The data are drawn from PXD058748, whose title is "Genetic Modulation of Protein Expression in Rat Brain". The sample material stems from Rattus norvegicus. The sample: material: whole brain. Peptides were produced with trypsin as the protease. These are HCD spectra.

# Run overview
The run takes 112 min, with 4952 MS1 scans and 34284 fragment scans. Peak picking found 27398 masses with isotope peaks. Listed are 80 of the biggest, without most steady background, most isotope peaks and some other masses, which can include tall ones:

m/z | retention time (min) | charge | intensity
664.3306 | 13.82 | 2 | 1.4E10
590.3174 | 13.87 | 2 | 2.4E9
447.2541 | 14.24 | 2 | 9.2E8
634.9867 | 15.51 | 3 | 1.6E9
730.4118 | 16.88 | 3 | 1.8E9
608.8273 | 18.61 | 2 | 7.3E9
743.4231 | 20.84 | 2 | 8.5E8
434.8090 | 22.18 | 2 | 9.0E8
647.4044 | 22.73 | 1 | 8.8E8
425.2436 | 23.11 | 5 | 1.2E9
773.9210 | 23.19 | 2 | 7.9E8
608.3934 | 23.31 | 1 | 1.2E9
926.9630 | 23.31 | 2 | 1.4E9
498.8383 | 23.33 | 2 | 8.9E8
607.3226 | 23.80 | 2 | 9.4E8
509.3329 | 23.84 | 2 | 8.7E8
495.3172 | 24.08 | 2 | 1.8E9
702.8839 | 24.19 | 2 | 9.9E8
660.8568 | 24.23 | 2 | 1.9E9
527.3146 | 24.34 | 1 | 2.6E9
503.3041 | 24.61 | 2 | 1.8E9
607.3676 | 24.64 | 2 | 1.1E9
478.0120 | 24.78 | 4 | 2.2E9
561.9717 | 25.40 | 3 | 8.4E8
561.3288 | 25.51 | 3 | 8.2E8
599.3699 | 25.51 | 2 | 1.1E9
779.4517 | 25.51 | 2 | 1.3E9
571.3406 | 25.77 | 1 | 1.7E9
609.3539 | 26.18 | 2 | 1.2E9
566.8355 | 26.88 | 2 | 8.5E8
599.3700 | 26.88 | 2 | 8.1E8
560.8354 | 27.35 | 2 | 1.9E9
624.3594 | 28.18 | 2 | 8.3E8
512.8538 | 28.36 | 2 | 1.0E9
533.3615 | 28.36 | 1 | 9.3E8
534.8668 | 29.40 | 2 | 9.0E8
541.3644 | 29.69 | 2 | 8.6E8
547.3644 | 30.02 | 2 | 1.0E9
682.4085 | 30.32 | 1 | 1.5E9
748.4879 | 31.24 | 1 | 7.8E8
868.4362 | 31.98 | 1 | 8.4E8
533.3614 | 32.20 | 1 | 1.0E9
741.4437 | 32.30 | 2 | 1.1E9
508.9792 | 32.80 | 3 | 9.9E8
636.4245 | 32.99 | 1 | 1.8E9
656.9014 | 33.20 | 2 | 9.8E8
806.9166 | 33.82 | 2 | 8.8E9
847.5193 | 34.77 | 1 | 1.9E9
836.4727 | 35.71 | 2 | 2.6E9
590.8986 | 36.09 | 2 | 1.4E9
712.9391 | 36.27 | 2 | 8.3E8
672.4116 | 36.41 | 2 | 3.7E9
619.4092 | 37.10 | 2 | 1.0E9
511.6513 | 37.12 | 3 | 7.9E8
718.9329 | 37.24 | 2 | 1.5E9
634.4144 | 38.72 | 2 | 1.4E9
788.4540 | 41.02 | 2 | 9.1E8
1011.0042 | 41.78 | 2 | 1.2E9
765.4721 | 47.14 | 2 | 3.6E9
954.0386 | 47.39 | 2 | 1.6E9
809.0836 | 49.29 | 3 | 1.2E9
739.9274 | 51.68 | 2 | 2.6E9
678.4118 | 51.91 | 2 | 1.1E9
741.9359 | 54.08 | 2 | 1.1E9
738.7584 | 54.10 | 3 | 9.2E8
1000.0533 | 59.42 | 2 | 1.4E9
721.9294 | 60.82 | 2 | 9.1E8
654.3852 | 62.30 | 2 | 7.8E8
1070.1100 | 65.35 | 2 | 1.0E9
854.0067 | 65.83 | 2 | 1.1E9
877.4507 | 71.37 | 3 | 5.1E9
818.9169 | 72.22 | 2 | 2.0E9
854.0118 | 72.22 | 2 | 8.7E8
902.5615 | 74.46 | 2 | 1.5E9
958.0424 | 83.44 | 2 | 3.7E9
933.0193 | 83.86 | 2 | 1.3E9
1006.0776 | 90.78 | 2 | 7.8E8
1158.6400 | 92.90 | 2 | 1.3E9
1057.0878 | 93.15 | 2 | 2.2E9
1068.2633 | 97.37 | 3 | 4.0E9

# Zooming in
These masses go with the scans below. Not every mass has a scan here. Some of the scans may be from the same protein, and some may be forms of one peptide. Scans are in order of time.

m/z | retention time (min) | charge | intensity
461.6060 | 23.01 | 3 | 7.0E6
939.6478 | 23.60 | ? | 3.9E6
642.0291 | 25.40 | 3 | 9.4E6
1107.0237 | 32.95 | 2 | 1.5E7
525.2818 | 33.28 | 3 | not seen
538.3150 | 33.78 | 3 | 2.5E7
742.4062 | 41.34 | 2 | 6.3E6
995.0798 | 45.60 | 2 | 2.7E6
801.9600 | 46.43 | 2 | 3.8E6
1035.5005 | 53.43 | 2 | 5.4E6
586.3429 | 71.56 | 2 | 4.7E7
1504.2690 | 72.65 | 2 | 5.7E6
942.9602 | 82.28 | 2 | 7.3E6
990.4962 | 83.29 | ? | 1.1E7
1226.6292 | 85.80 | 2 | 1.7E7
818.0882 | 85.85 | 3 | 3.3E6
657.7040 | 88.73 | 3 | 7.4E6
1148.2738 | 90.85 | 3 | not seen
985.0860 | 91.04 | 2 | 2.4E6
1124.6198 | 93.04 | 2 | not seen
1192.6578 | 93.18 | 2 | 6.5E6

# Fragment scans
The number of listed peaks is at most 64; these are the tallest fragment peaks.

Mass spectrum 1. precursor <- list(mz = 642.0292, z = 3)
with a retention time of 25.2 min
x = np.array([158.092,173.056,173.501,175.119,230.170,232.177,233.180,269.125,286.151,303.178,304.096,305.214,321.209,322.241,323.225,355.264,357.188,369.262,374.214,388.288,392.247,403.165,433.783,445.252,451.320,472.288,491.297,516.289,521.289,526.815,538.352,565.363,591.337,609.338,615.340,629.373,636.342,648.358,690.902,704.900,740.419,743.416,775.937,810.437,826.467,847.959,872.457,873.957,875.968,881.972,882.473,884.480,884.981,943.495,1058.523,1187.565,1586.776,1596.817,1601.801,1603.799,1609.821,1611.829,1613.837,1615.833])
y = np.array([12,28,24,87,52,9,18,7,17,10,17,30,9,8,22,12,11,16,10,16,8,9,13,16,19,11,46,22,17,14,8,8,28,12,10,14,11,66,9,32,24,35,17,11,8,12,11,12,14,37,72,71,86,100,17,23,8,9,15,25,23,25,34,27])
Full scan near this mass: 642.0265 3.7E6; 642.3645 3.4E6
Interpreted peaks: 158.092 is y1-NH3 | 175.119 is y1 | 286.151 is y2-NH3 | 303.178 is y2 | 305.214 is tag ion | 357.188 is y3-NH3 | 369.262 is b1++ | 374.214 is y3 | 433.783 is b2++ | 445.252 is y4 | 491.297 is b3++ | 516.289 is y5 | 526.815 is b4++ | 591.337 is b5++ | 629.373 is y6 | 648.358 is b6++ | 704.900 is b7++ | 740.419 is b8++ | 743.416 is y7 | 775.937 is b9++ | 872.457 is y8 | 943.495 is y9 | 1058.523 is y10 | 1187.565 is y11
Putative IDs:
1. [+304.2071]-K[+304.2071]EDAENLAAAQR (very high)
From: Brefeldin A-inhibited guanine nucleotide-exchange protein 1 (Arfgef1, D4A631)

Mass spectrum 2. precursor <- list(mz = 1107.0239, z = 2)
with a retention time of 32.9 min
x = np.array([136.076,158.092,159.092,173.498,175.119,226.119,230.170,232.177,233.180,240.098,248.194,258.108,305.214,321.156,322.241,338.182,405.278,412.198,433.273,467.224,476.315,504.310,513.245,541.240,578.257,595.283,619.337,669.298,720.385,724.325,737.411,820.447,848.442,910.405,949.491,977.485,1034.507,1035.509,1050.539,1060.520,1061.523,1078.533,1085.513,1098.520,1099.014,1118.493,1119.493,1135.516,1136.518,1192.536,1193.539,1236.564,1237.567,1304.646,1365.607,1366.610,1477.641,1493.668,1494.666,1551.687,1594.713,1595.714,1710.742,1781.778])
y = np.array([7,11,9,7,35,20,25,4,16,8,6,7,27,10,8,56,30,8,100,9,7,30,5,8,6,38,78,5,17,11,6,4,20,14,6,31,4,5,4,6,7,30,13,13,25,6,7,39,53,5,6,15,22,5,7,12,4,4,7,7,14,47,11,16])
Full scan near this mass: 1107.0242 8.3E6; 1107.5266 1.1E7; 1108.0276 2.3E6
Interpreted peaks: 136.076 is imm Y | 158.092 is y1-NH3 | 159.092 is imm W | 175.119 is y1 | 226.119 is int(PQ) | 240.098 is int(QE-H2O) | 258.108 is int(QE) | 305.214 is tag ion | 321.156 is y2-NH3 | 338.182 is y2 | 405.278 is a1 | 412.198 is int(PQW) | 433.273 is b1 | 467.224 is y3 | 476.315 is a2 | 504.310 is b2 | 513.245 is int(TPQW) | 541.240 is int(PQWE) | 578.257 is y4-NH3 | 595.283 is y4 | 619.337 is b3 | 669.298 is int(PQWEQ) | 720.385 is b4 | 724.325 is y5 | 820.447 is a5 | 848.442 is b5 | 910.405 is y6 | 949.491 is a6 | 977.485 is b6 | 1050.539 is a7 | 1060.520 is b7-H2O | 1061.523 is b7-H2O iso1 | 1078.533 is b7 | 1098.520 is precursor-NH3++ | 1099.014 is precursor-NH3++ iso1 | 1118.493 is y8-NH3 | 1119.493 is y8-NH3 iso1 | 1135.516 is y8 | 1136.518 is y8 iso1 | 1236.564 is y9 | 1237.567 is y9 iso1 | 1365.607 is y10 | 1366.610 is y10 iso1 | 1493.668 is y11 | 1494.666 is y11 iso1 | 1594.713 is y12
Putative IDs:
1. [+304.2071]-QADTQETPQWEQEYR (very high)
From: Acid sphingomyelinase-like phosphodiesterase (Smpdl3b, Q4V7D9)

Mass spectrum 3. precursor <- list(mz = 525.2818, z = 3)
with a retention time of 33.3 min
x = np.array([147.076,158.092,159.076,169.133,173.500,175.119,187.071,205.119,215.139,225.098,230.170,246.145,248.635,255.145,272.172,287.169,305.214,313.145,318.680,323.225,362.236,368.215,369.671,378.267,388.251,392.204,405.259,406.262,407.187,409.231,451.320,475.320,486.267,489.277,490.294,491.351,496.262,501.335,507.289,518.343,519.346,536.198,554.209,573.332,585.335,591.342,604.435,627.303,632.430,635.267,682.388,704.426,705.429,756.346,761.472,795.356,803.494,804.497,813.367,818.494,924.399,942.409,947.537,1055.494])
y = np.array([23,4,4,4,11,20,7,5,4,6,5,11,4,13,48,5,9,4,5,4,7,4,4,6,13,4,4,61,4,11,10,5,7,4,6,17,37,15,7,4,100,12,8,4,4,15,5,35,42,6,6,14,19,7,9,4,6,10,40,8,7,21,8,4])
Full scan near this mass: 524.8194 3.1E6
Interpreted peaks: 158.092 is y1-NH3 | 159.076 is int(EG-CO) | 175.119 is y1 | 187.071 is int(EG) | 205.119 is y3++ | 225.098 is int(SH) | 248.635 is y4++ | 255.145 is y2-NH3 | 272.172 is y2 | 305.214 is tag ion | 369.671 is y6-H2O++ | 378.267 is a1 | 392.204 is y3-NH3 | 406.262 is b1 | 407.187 is y7++ | 409.231 is y3 | 491.351 is a2 | 496.262 is y4 | 501.335 is b2-H2O | 519.346 is b2 | 604.435 is a3 | 627.303 is y5 | 632.430 is b3 | 756.346 is y6 | 761.472 is b4 | 795.356 is y7-H2O | 813.367 is y7 | 818.494 is b5 | 924.399 is y8-H2O | 942.409 is y8 | 947.537 is b6 | 1055.494 is y9
Putative IDs:
1. [+304.2071]-TLLEGEMSHPR (very high)
From: LDL receptor related protein 1B (Lrp1b, F1M443)

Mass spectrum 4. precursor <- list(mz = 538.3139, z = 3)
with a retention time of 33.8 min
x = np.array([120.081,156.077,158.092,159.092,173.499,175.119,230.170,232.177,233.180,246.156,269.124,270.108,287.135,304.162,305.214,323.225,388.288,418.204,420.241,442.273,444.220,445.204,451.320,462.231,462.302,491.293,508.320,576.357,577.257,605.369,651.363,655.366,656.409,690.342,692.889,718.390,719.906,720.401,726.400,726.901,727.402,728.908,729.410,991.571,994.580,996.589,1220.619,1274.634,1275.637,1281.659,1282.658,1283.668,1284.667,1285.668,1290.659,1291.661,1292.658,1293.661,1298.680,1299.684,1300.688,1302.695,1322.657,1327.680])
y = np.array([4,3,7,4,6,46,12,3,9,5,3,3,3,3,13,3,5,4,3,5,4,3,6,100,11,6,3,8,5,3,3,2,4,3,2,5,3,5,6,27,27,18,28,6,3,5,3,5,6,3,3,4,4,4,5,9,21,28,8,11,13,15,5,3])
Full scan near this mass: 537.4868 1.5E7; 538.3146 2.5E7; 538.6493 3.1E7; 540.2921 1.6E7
Interpreted peaks: 158.092 is y1-NH3 | 159.092 is imm W | 175.119 is y1 | 287.135 is y2-NH3 | 304.162 is y2 | 305.214 is tag ion | 444.220 is y4-H2O | 445.204 is y4-NH3 | 462.231 is y4 | 462.302 is b2++ | 491.293 is b1 | 576.357 is b4++ | 577.257 is y5 | 690.342 is y6 | 719.906 is b7++
Putative IDs:
1. [+304.2071]-WK[+304.2071]IDGTER (very high)
From: LOC500183 protein (LOC500183, Q4KM66)

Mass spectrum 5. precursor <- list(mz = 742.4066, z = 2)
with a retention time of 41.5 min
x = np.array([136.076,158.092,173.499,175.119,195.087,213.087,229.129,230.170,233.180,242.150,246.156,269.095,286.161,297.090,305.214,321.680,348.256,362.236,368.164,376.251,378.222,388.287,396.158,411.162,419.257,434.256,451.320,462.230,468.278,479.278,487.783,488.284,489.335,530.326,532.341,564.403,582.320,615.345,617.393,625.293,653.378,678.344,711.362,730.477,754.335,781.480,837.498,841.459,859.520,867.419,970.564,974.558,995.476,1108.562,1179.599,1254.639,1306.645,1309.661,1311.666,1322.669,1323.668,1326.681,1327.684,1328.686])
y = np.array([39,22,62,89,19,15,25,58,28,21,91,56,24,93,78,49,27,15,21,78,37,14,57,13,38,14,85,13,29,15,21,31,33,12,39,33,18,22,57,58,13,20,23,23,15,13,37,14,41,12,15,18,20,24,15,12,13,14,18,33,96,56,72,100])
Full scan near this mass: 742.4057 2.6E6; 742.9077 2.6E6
Interpreted peaks: 136.076 is imm Y | 158.092 is y1-NH3 | 175.119 is y1 | 229.129 is y2-NH3 | 246.156 is y2 | 305.214 is tag ion | 348.256 is a1 | 376.251 is b1 | 462.230 is y4 | 489.335 is b2 | 617.393 is b3 | 625.293 is y5 | 730.477 is b4 | 754.335 is y6 | 859.520 is b5 | 867.419 is y7 | 995.476 is y8 | 1108.562 is y9
Putative IDs:
1. [+304.2071]-AIQLEYSEAR (very high)
From: 26S proteasome non-ATPase regulatory subunit 3 (Psmd3, A6HIT6)

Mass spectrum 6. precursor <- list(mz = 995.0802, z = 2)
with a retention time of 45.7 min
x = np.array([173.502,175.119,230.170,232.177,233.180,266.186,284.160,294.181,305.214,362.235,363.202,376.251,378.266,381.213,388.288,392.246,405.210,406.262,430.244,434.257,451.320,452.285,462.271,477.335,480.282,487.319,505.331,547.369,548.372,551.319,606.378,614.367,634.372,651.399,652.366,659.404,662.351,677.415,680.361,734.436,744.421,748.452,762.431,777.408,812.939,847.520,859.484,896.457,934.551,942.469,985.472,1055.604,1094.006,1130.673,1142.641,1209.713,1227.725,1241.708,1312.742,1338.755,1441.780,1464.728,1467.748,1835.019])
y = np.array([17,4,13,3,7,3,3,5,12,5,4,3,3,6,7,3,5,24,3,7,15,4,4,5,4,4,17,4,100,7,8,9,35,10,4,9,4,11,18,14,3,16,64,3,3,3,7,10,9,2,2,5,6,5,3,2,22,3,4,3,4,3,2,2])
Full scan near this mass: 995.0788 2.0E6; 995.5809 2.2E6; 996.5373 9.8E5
Interpreted peaks: 284.160 is int(PVS) | 294.181 is int(PPV) | 305.214 is tag ion | 378.266 is a1 | 381.213 is int(PPVS) | 406.262 is b1 | 451.320 is y1 | 477.335 is a2 | 480.282 is int(PPVSV) | 487.319 is b2-H2O | 505.331 is b2 | 548.372 is y2 | 551.319 is int(PPVSVA) | 606.378 is a3 | 614.367 is y9++ | 634.372 is b3 | 659.404 is y3-H2O | 677.415 is y3 | 734.436 is a4 | 744.421 is b4-H2O | 748.452 is y4 | 762.431 is b4 | 847.520 is y5 | 859.484 is b5 | 934.551 is y6 | 1055.604 is b7 | 1130.673 is y8 | 1142.641 is b8 | 1209.713 is y9-H2O | 1227.725 is y9 | 1241.708 is b9 | 1312.742 is b10 | 1338.755 is y10-NH3 | 1441.780 is b11
Putative IDs:
1. [+304.2071]-TVEQPPVSVAEPK[+304.2071] (very high)
From: DNA polymerase delta subunit 3 (Pold3, A0A8I6G366)

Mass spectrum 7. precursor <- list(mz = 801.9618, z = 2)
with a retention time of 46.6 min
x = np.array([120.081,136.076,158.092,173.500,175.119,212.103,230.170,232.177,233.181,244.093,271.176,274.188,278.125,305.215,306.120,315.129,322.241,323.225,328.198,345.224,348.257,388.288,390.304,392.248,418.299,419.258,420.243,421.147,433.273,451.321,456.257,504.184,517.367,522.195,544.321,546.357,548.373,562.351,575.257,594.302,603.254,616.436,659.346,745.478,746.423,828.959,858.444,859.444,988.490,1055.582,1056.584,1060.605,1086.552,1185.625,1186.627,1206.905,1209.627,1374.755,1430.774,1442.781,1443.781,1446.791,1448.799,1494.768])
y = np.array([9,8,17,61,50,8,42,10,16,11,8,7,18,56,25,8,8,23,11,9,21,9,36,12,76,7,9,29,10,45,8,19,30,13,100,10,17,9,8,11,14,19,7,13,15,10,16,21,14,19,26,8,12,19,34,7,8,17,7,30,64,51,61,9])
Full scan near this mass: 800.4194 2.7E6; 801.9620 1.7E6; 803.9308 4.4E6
Interpreted peaks: 158.092 is y1-NH3 | 175.119 is y1 | 271.176 is y2-NH3 | 305.215 is tag ion | 315.129 is int(AQD) | 328.198 is y3-NH3 | 345.224 is y3 | 390.304 is a1 | 418.299 is b1 | 456.257 is y4-NH3 | 517.367 is b2 | 544.321 is y5 | 616.436 is b3 | 659.346 is y6 | 745.478 is b4 | 858.444 is y8 | 1086.552 is y10 | 1185.625 is y11
Putative IDs:
1. [+304.2071]-IVVEAQDAQGLR (very high)
From: Cadherin-5 (Cdh5, F1M7E5)

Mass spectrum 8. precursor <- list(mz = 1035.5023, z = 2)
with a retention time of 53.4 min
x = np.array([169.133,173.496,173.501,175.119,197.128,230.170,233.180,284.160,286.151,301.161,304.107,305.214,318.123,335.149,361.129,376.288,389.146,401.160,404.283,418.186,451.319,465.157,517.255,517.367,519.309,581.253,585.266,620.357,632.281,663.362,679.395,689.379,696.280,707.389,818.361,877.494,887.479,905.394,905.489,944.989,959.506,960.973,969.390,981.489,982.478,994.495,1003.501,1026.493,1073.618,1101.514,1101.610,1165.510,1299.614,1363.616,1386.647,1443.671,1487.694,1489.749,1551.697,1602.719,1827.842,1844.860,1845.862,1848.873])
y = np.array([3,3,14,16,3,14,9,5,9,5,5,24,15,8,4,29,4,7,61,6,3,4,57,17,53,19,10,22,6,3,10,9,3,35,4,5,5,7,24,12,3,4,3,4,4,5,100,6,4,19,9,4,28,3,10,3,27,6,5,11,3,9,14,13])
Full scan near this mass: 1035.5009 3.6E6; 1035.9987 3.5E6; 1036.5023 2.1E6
Interpreted peaks: 169.133 is int(PV-CO) | 175.119 is y1 | 197.128 is int(PV) | 284.160 is int(PVS) | 305.214 is tag ion | 318.123 is y2-NH3 | 335.149 is y2 | 376.288 is a1 | 389.146 is int(SWD) | 404.283 is b1 | 418.186 is y3-CH4SO | 465.157 is y3-NH3 | 517.255 is y4-CH4SO | 519.309 is b2 | 581.253 is y4 | 585.266 is int(PVSWD) | 620.357 is b3 | 632.281 is y5-CH4SO | 679.395 is a4 | 689.379 is b4-H2O | 696.280 is y5 | 707.389 is b4 | 818.361 is y6-CH4SO | 877.494 is a6 | 887.479 is b6-H2O | 905.394 is y7-CH4SO | 905.489 is b6 | 969.390 is y7 | 1003.501 is precursor-CH4SO++ | 1026.493 is precursor-H2O++ | 1073.618 is a8 | 1101.514 is y9-CH4SO | 1101.610 is b8 | 1165.510 is y9 | 1299.614 is y11-CH4SO | 1363.616 is y11 | 1386.647 is y12-CH4SO | 1487.694 is y13-CH4SO | 1489.749 is b11 | 1551.697 is y13 | 1602.719 is y14-CH4SO
Putative IDs:
1. [+304.2071]-VDTSPTPVSWDVM[+15.9949]C[+57.0215]R (very high)
From: NADH dehydrogenase [ubiquinone] 1 beta subcomplex subunit 8, mitochondrial (Ndufb8, B2RYS8)

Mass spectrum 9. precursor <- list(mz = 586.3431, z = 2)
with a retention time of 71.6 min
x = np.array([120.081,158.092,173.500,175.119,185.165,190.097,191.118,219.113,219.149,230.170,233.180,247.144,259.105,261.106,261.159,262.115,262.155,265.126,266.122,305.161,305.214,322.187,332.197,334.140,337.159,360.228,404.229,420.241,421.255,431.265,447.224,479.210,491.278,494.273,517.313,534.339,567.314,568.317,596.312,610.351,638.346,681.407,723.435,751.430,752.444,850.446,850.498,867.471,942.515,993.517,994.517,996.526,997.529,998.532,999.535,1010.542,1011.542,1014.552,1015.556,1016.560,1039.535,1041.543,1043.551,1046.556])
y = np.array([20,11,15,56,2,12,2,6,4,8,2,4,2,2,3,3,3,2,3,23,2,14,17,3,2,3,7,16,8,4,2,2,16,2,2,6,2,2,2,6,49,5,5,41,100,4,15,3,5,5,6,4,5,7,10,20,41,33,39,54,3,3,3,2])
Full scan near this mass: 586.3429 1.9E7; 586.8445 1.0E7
Interpreted peaks: 120.081 is imm F | 158.092 is y1-NH3 | 175.119 is y1 | 191.118 is int(AF-CO) | 219.113 is int(AF) | 219.149 is int(VF-CO) | 247.144 is int(VF) | 261.159 is int(FL) | 305.161 is y2-NH3 | 305.214 is tag ion | 322.187 is y2 | 332.197 is int(AFL) | 360.228 is int(FLV) | 404.229 is y3-NH3 | 420.241 is b1 | 421.255 is y3 | 431.265 is int(AFLV) | 491.278 is b2 | 517.313 is y4-NH3 | 534.339 is y4 | 610.351 is a3 | 638.346 is b3 | 681.407 is y5 | 723.435 is a4 | 751.430 is b4 | 752.444 is y6 | 850.498 is b5
Putative IDs:
1. [+304.2071]-DAFLVFR (very high)
From: Brefeldin A-inhibited guanine nucleotide-exchange protein 1 (Arfgef1, D4A631) (or a close relative)

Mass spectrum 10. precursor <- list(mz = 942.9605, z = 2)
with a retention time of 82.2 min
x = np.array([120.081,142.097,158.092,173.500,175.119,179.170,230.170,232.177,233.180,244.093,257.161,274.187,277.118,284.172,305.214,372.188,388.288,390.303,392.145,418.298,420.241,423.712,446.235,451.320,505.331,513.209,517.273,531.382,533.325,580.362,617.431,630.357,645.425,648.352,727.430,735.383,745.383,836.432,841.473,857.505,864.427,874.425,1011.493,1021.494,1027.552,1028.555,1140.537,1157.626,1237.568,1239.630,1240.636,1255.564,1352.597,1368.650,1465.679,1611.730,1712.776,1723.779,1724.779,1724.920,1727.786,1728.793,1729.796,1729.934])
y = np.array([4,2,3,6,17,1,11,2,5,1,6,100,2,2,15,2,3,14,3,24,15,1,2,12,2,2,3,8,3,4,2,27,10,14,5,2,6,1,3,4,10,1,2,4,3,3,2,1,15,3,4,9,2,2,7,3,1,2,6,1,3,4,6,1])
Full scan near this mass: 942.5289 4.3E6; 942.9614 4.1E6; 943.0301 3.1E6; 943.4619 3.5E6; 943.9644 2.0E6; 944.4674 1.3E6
Interpreted peaks: 120.081 is imm F | 158.092 is y1-NH3 | 175.119 is y1 | 244.093 is int(AGD) | 257.161 is y2-NH3 | 274.187 is y2 | 277.118 is int(EF) | 305.214 is tag ion | 372.188 is y3-NH3 | 392.145 is int(FED) | 420.241 is b1 | 446.235 is y4 | 505.331 is a2 | 517.273 is y5 | 533.325 is b2 | 630.357 is y6 | 648.352 is b3 | 735.383 is b4 | 745.383 is y7 | 836.432 is a5 | 864.427 is b5 | 874.425 is y8 | 1011.493 is b6 | 1021.494 is y9 | 1140.537 is b7 | 1237.568 is y11 | 1255.564 is b8 | 1352.597 is y12 | 1368.650 is b9 | 1465.679 is y13 | 1611.730 is b12
Putative IDs:
1. [+304.2071]-DLDSEFEDLAGDVR (very high)
From: PDZ domain-containing protein 8 (Pdzd8, D3ZXY2)

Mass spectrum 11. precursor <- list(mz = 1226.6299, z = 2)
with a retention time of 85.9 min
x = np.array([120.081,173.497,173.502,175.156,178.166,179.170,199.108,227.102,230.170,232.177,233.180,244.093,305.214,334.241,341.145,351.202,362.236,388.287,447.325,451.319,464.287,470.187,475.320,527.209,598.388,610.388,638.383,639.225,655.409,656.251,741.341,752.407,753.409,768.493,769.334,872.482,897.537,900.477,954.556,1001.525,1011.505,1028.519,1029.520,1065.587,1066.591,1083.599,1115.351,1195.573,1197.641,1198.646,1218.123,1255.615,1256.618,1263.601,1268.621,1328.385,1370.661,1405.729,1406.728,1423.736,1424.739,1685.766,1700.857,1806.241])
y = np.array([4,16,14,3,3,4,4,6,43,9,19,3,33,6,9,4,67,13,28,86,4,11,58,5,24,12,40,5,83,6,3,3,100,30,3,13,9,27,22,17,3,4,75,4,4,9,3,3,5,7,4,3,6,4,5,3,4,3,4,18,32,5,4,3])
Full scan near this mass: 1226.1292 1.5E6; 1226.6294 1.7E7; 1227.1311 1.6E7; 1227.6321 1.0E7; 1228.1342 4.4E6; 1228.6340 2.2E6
Interpreted peaks: 120.081 is imm F | 199.108 is int(EP-CO) | 227.102 is int(EP) | 244.093 is int(EN) | 305.214 is tag ion | 334.241 is a1 | 341.145 is int(PEN) | 362.236 is b1 | 447.325 is a2 | 451.319 is y1 | 470.187 is int(EPEN) | 475.320 is b2 | 527.209 is int(PENEG) | 598.388 is y2 | 610.388 is a3 | 638.383 is b3 | 655.409 is y3 | 656.251 is int(PENEGE) | 753.409 is b4 | 768.493 is y4 | 872.482 is a5 | 897.537 is y5 | 900.477 is b5 | 954.556 is y6 | 1001.525 is a6 | 1011.505 is b6-H2O | 1029.520 is b6 | 1065.587 is y7-H2O | 1066.591 is y7-H2O iso1 | 1083.599 is y7 | 1197.641 is y8 | 1198.646 is y8 iso1 | 1218.123 is precursor-NH3++ | 1255.615 is b8 | 1405.729 is y10-H2O | 1406.728 is y10-H2O iso1 | 1423.736 is y10
Putative IDs:
1. [+304.2071]-GLYDFEPENEGELGFK[+304.2071] (very high)
From: Endophilin-A3 (Sh3gl3, O35180)

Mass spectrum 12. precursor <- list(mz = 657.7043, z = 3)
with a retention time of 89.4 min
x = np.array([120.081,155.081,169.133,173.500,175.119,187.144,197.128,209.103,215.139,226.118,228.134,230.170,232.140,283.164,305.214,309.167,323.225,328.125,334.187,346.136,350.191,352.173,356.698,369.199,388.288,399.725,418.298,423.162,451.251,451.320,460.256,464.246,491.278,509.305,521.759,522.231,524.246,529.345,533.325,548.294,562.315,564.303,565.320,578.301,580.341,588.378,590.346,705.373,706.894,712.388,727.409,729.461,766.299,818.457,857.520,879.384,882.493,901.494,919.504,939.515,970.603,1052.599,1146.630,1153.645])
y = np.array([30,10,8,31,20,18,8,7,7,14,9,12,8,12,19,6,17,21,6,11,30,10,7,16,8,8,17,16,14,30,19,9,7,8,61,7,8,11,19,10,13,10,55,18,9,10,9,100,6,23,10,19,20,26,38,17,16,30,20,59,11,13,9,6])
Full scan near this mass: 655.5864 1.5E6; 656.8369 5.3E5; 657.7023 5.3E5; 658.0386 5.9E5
Interpreted peaks: 120.081 is imm F | 169.133 is int(PV-CO) | 175.119 is y1 | 187.144 is int(IT-CO) | 197.128 is int(PV) | 215.139 is int(IT) | 228.134 is int(LGG) | 232.140 is y2 | 283.164 is y5++ | 305.214 is tag ion | 334.187 is int(PVH) | 352.173 is y3-NH3 | 356.698 is y6++ | 369.199 is y3 | 418.298 is b1 | 533.325 is b2 | 548.294 is y5-NH3 | 565.320 is y5 | 590.346 is b3 | 705.373 is b4 | 712.388 is y6 | 818.457 is b5 | 882.493 is y8 | 901.494 is b6-H2O | 919.504 is b6 | 939.515 is y9 | 1052.599 is y10 | 1146.630 is b9 | 1153.645 is y11
Putative IDs:
1. [+304.2071]-IDGDITLGGLFPVHGR (very high)
From: Metabotropic glutamate receptor 4 (Grm4, P31423)

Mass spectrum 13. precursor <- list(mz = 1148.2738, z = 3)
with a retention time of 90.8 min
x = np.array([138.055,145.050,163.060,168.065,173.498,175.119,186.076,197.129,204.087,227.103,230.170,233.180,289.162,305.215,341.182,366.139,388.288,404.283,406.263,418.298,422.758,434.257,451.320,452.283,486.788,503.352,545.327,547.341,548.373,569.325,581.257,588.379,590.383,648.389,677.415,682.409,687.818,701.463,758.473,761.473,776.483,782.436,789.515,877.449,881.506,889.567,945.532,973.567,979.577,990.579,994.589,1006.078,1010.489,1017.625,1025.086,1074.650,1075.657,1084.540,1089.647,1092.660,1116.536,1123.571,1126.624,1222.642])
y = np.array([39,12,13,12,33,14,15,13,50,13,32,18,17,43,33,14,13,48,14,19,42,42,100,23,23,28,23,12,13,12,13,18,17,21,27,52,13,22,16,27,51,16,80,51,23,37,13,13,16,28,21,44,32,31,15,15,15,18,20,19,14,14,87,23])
Interpreted peaks: 305.215 is tag ion | 406.263 is a1 | 434.257 is b1 | 451.320 is y1 | 547.341 is b2 | 581.257 is int(PPEEGA) | 588.379 is y2 | 648.389 is b3 | 701.463 is y3 | 761.473 is b4 | 877.449 is y13++ | 945.532 is y5 | 990.579 is b6 | 1089.647 is b7
Putative IDs:
1. [+304.2071]-ELTLTQVLGTAEEPPEEGAVEEDLHK[+304.2071] (high)
From: DNA repair endonuclease XPF (Ercc4, D3ZT95)

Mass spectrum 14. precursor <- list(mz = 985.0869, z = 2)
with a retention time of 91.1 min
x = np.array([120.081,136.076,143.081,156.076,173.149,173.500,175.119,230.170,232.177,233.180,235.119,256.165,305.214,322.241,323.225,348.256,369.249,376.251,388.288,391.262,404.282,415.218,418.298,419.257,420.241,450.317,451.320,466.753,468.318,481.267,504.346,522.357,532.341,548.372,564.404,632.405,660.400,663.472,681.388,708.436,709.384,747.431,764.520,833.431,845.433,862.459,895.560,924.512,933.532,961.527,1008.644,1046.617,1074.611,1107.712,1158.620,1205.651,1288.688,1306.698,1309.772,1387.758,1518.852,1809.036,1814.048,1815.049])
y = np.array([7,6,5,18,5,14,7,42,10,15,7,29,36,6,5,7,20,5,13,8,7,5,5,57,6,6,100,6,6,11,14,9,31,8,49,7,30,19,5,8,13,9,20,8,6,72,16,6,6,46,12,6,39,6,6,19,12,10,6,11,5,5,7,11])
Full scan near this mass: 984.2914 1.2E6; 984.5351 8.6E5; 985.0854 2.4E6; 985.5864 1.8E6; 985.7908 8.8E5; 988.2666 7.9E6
Interpreted peaks: 305.214 is tag ion | 391.262 is a1 | 415.218 is int(SDVL) | 419.257 is b1 | 451.320 is y1 | 504.346 is a2 | 532.341 is b2 | 564.404 is y2 | 632.405 is a3 | 660.400 is b3 | 663.472 is y3 | 747.431 is b4 | 764.520 is y4 | 845.433 is b5-NH3 | 862.459 is b5 | 895.560 is y5 | 933.532 is a6 | 961.527 is b6 | 1008.644 is y6 | 1046.617 is a7 | 1074.611 is b7 | 1107.712 is y7 | 1205.651 is b8 | 1288.688 is b9-H2O | 1306.698 is b9 | 1309.772 is y9 | 1387.758 is b10-H2O | 1518.852 is b11
Putative IDs:
1. [+304.2071]-NLQSDVLMTVIK[+304.2071] (very high)
From: ATP-dependent DNA/RNA helicase DHX36 (Dhx36, D4A2Z8)

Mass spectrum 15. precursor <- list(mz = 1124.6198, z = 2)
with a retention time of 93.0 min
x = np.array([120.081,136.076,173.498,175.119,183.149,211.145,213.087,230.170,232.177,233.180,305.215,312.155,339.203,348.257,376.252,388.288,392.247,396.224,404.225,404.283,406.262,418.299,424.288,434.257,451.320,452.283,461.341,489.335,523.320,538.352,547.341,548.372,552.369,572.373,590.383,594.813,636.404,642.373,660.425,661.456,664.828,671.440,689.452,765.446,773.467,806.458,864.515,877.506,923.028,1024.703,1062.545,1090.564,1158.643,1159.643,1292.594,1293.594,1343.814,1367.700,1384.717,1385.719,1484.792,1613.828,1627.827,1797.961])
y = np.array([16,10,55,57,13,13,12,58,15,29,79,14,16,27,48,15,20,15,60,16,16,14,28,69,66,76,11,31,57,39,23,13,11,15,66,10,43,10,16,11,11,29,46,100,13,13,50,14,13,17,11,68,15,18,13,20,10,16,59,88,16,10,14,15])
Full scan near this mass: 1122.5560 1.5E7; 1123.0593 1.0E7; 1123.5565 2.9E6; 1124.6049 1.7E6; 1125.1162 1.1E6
Interpreted peaks: 120.081 is imm F | 175.119 is y1 | 305.215 is tag ion | 396.224 is int(PGLQ) | 404.225 is y4 | 424.288 is a1 | 452.283 is b1 | 523.320 is b2 | 636.404 is b3 | 765.446 is b4 | 864.515 is b5 | 1367.700 is y14-NH3 | 1384.717 is y14 | 1385.719 is y14 iso1
Putative IDs:
1. [+304.2071]-FALEVPGLQSVVANDASAR (high)
From: tRNA (guanine(26)-N(2))-dimethyltransferase (Trmt1, A0A140UHW6)

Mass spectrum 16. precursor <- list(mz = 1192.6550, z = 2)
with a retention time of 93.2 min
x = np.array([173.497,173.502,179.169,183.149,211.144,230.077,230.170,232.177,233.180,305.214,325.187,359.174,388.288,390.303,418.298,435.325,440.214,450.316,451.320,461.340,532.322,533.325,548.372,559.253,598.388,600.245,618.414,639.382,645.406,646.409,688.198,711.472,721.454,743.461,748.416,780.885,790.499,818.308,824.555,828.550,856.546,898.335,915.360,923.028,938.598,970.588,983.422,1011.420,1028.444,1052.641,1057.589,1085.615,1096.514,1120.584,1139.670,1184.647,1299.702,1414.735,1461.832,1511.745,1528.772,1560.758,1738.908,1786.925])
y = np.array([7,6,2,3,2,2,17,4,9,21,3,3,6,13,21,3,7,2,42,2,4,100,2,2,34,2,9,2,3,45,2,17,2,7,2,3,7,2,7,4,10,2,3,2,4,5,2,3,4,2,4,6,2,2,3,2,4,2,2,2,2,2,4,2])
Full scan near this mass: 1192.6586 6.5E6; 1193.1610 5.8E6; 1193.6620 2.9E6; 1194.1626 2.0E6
Interpreted peaks: 183.149 is int(LP-CO) | 211.144 is int(LP) | 230.077 is int(ND) | 305.214 is tag ion | 325.187 is int(PIN) | 390.303 is a1 | 418.298 is b1 | 440.214 is int(PIND) | 451.320 is y1 | 533.325 is b2 | 598.388 is y2 | 600.245 is int(PINDC[+57.0215]) | 618.414 is a3 | 646.409 is b3 | 711.472 is y3 | 743.461 is b4 | 824.555 is y4 | 828.550 is a5 | 856.546 is b5 | 938.598 is y5 | 970.588 is b6 | 1052.641 is y6 | 1085.615 is b7 | 1139.670 is y7 | 1299.702 is y8 | 1414.735 is y9 | 1511.745 is y10-NH3 | 1528.772 is y10 | 1560.758 is b11 | 1738.908 is y12 | 1786.925 is b13
Putative IDs:
1. [+304.2071]-LDLPINDC[+57.0215]SNNLLFK[+304.2071] (very high)
From: CTP synthase 2 (Ctps2, Q5U2N0)

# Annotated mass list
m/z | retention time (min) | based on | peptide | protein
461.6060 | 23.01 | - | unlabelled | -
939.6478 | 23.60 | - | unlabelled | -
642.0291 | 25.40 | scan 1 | [+304.2071]-K[+304.2071]EDAENLAAAQR | Arfgef1
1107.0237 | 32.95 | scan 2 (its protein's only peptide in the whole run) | [+304.2071]-QADTQETPQWEQEYR | Smpdl3b (rests on one peptide)
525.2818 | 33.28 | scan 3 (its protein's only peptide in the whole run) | [+304.2071]-TLLEGEMSHPR | Lrp1b (rests on one peptide)
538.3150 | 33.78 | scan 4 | [+304.2071]-WK[+304.2071]IDGTER | LOC500183 protein (Q4KM66)
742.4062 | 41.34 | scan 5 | [+304.2071]-AIQLEYSEAR | Psmd3
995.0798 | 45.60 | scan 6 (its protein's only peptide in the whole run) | [+304.2071]-TVEQPPVSVAEPK[+304.2071] | Pold3 (rests on one peptide)
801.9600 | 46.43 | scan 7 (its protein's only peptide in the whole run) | [+304.2071]-IVVEAQDAQGLR | Cdh5 (rests on one peptide)
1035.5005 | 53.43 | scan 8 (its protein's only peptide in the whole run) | [+304.2071]-VDTSPTPVSWDVM[+15.9949]C[+57.0215]R | Ndufb8 (rests on one peptide)
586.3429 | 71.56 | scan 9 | [+304.2071]-DAFLVFR | Arfgef1 (or a close relative)
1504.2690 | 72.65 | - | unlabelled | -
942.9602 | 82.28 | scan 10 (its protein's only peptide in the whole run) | [+304.2071]-DLDSEFEDLAGDVR | Pdzd8 (rests on one peptide)
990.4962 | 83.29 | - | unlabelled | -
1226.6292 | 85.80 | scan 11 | [+304.2071]-GLYDFEPENEGELGFK[+304.2071] | Sh3gl3
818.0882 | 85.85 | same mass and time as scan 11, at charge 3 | [+304.2071]-GLYDFEPENEGELGFK[+304.2071] | Sh3gl3
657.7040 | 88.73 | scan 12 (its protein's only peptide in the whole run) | [+304.2071]-IDGDITLGGLFPVHGR | Grm4 (rests on one peptide)
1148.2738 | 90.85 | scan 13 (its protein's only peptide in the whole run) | [+304.2071]-ELTLTQVLGTAEEPPEEGAVEEDLHK[+304.2071] | Ercc4 (rests on one peptide)
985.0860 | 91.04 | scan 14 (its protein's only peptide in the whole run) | [+304.2071]-NLQSDVLMTVIK[+304.2071] | Dhx36 (rests on one peptide)
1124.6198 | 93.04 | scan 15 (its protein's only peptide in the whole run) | [+304.2071]-FALEVPGLQSVVANDASAR | Trmt1 (rests on one peptide)
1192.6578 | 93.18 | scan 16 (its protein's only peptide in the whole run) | [+304.2071]-LDLPINDC[+57.0215]SNNLLFK[+304.2071] | Ctps2 (rests on one peptide)

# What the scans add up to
- Scans 1 and 9: 2 peptides of Brefeldin A-inhibited guanine nucleotide-exchange protein 1 (Arfgef1, D4A631). These scans cover residues 419-425 and 1640-1651 of its 1846 residues. 1 of the peptides could also come from a close relative.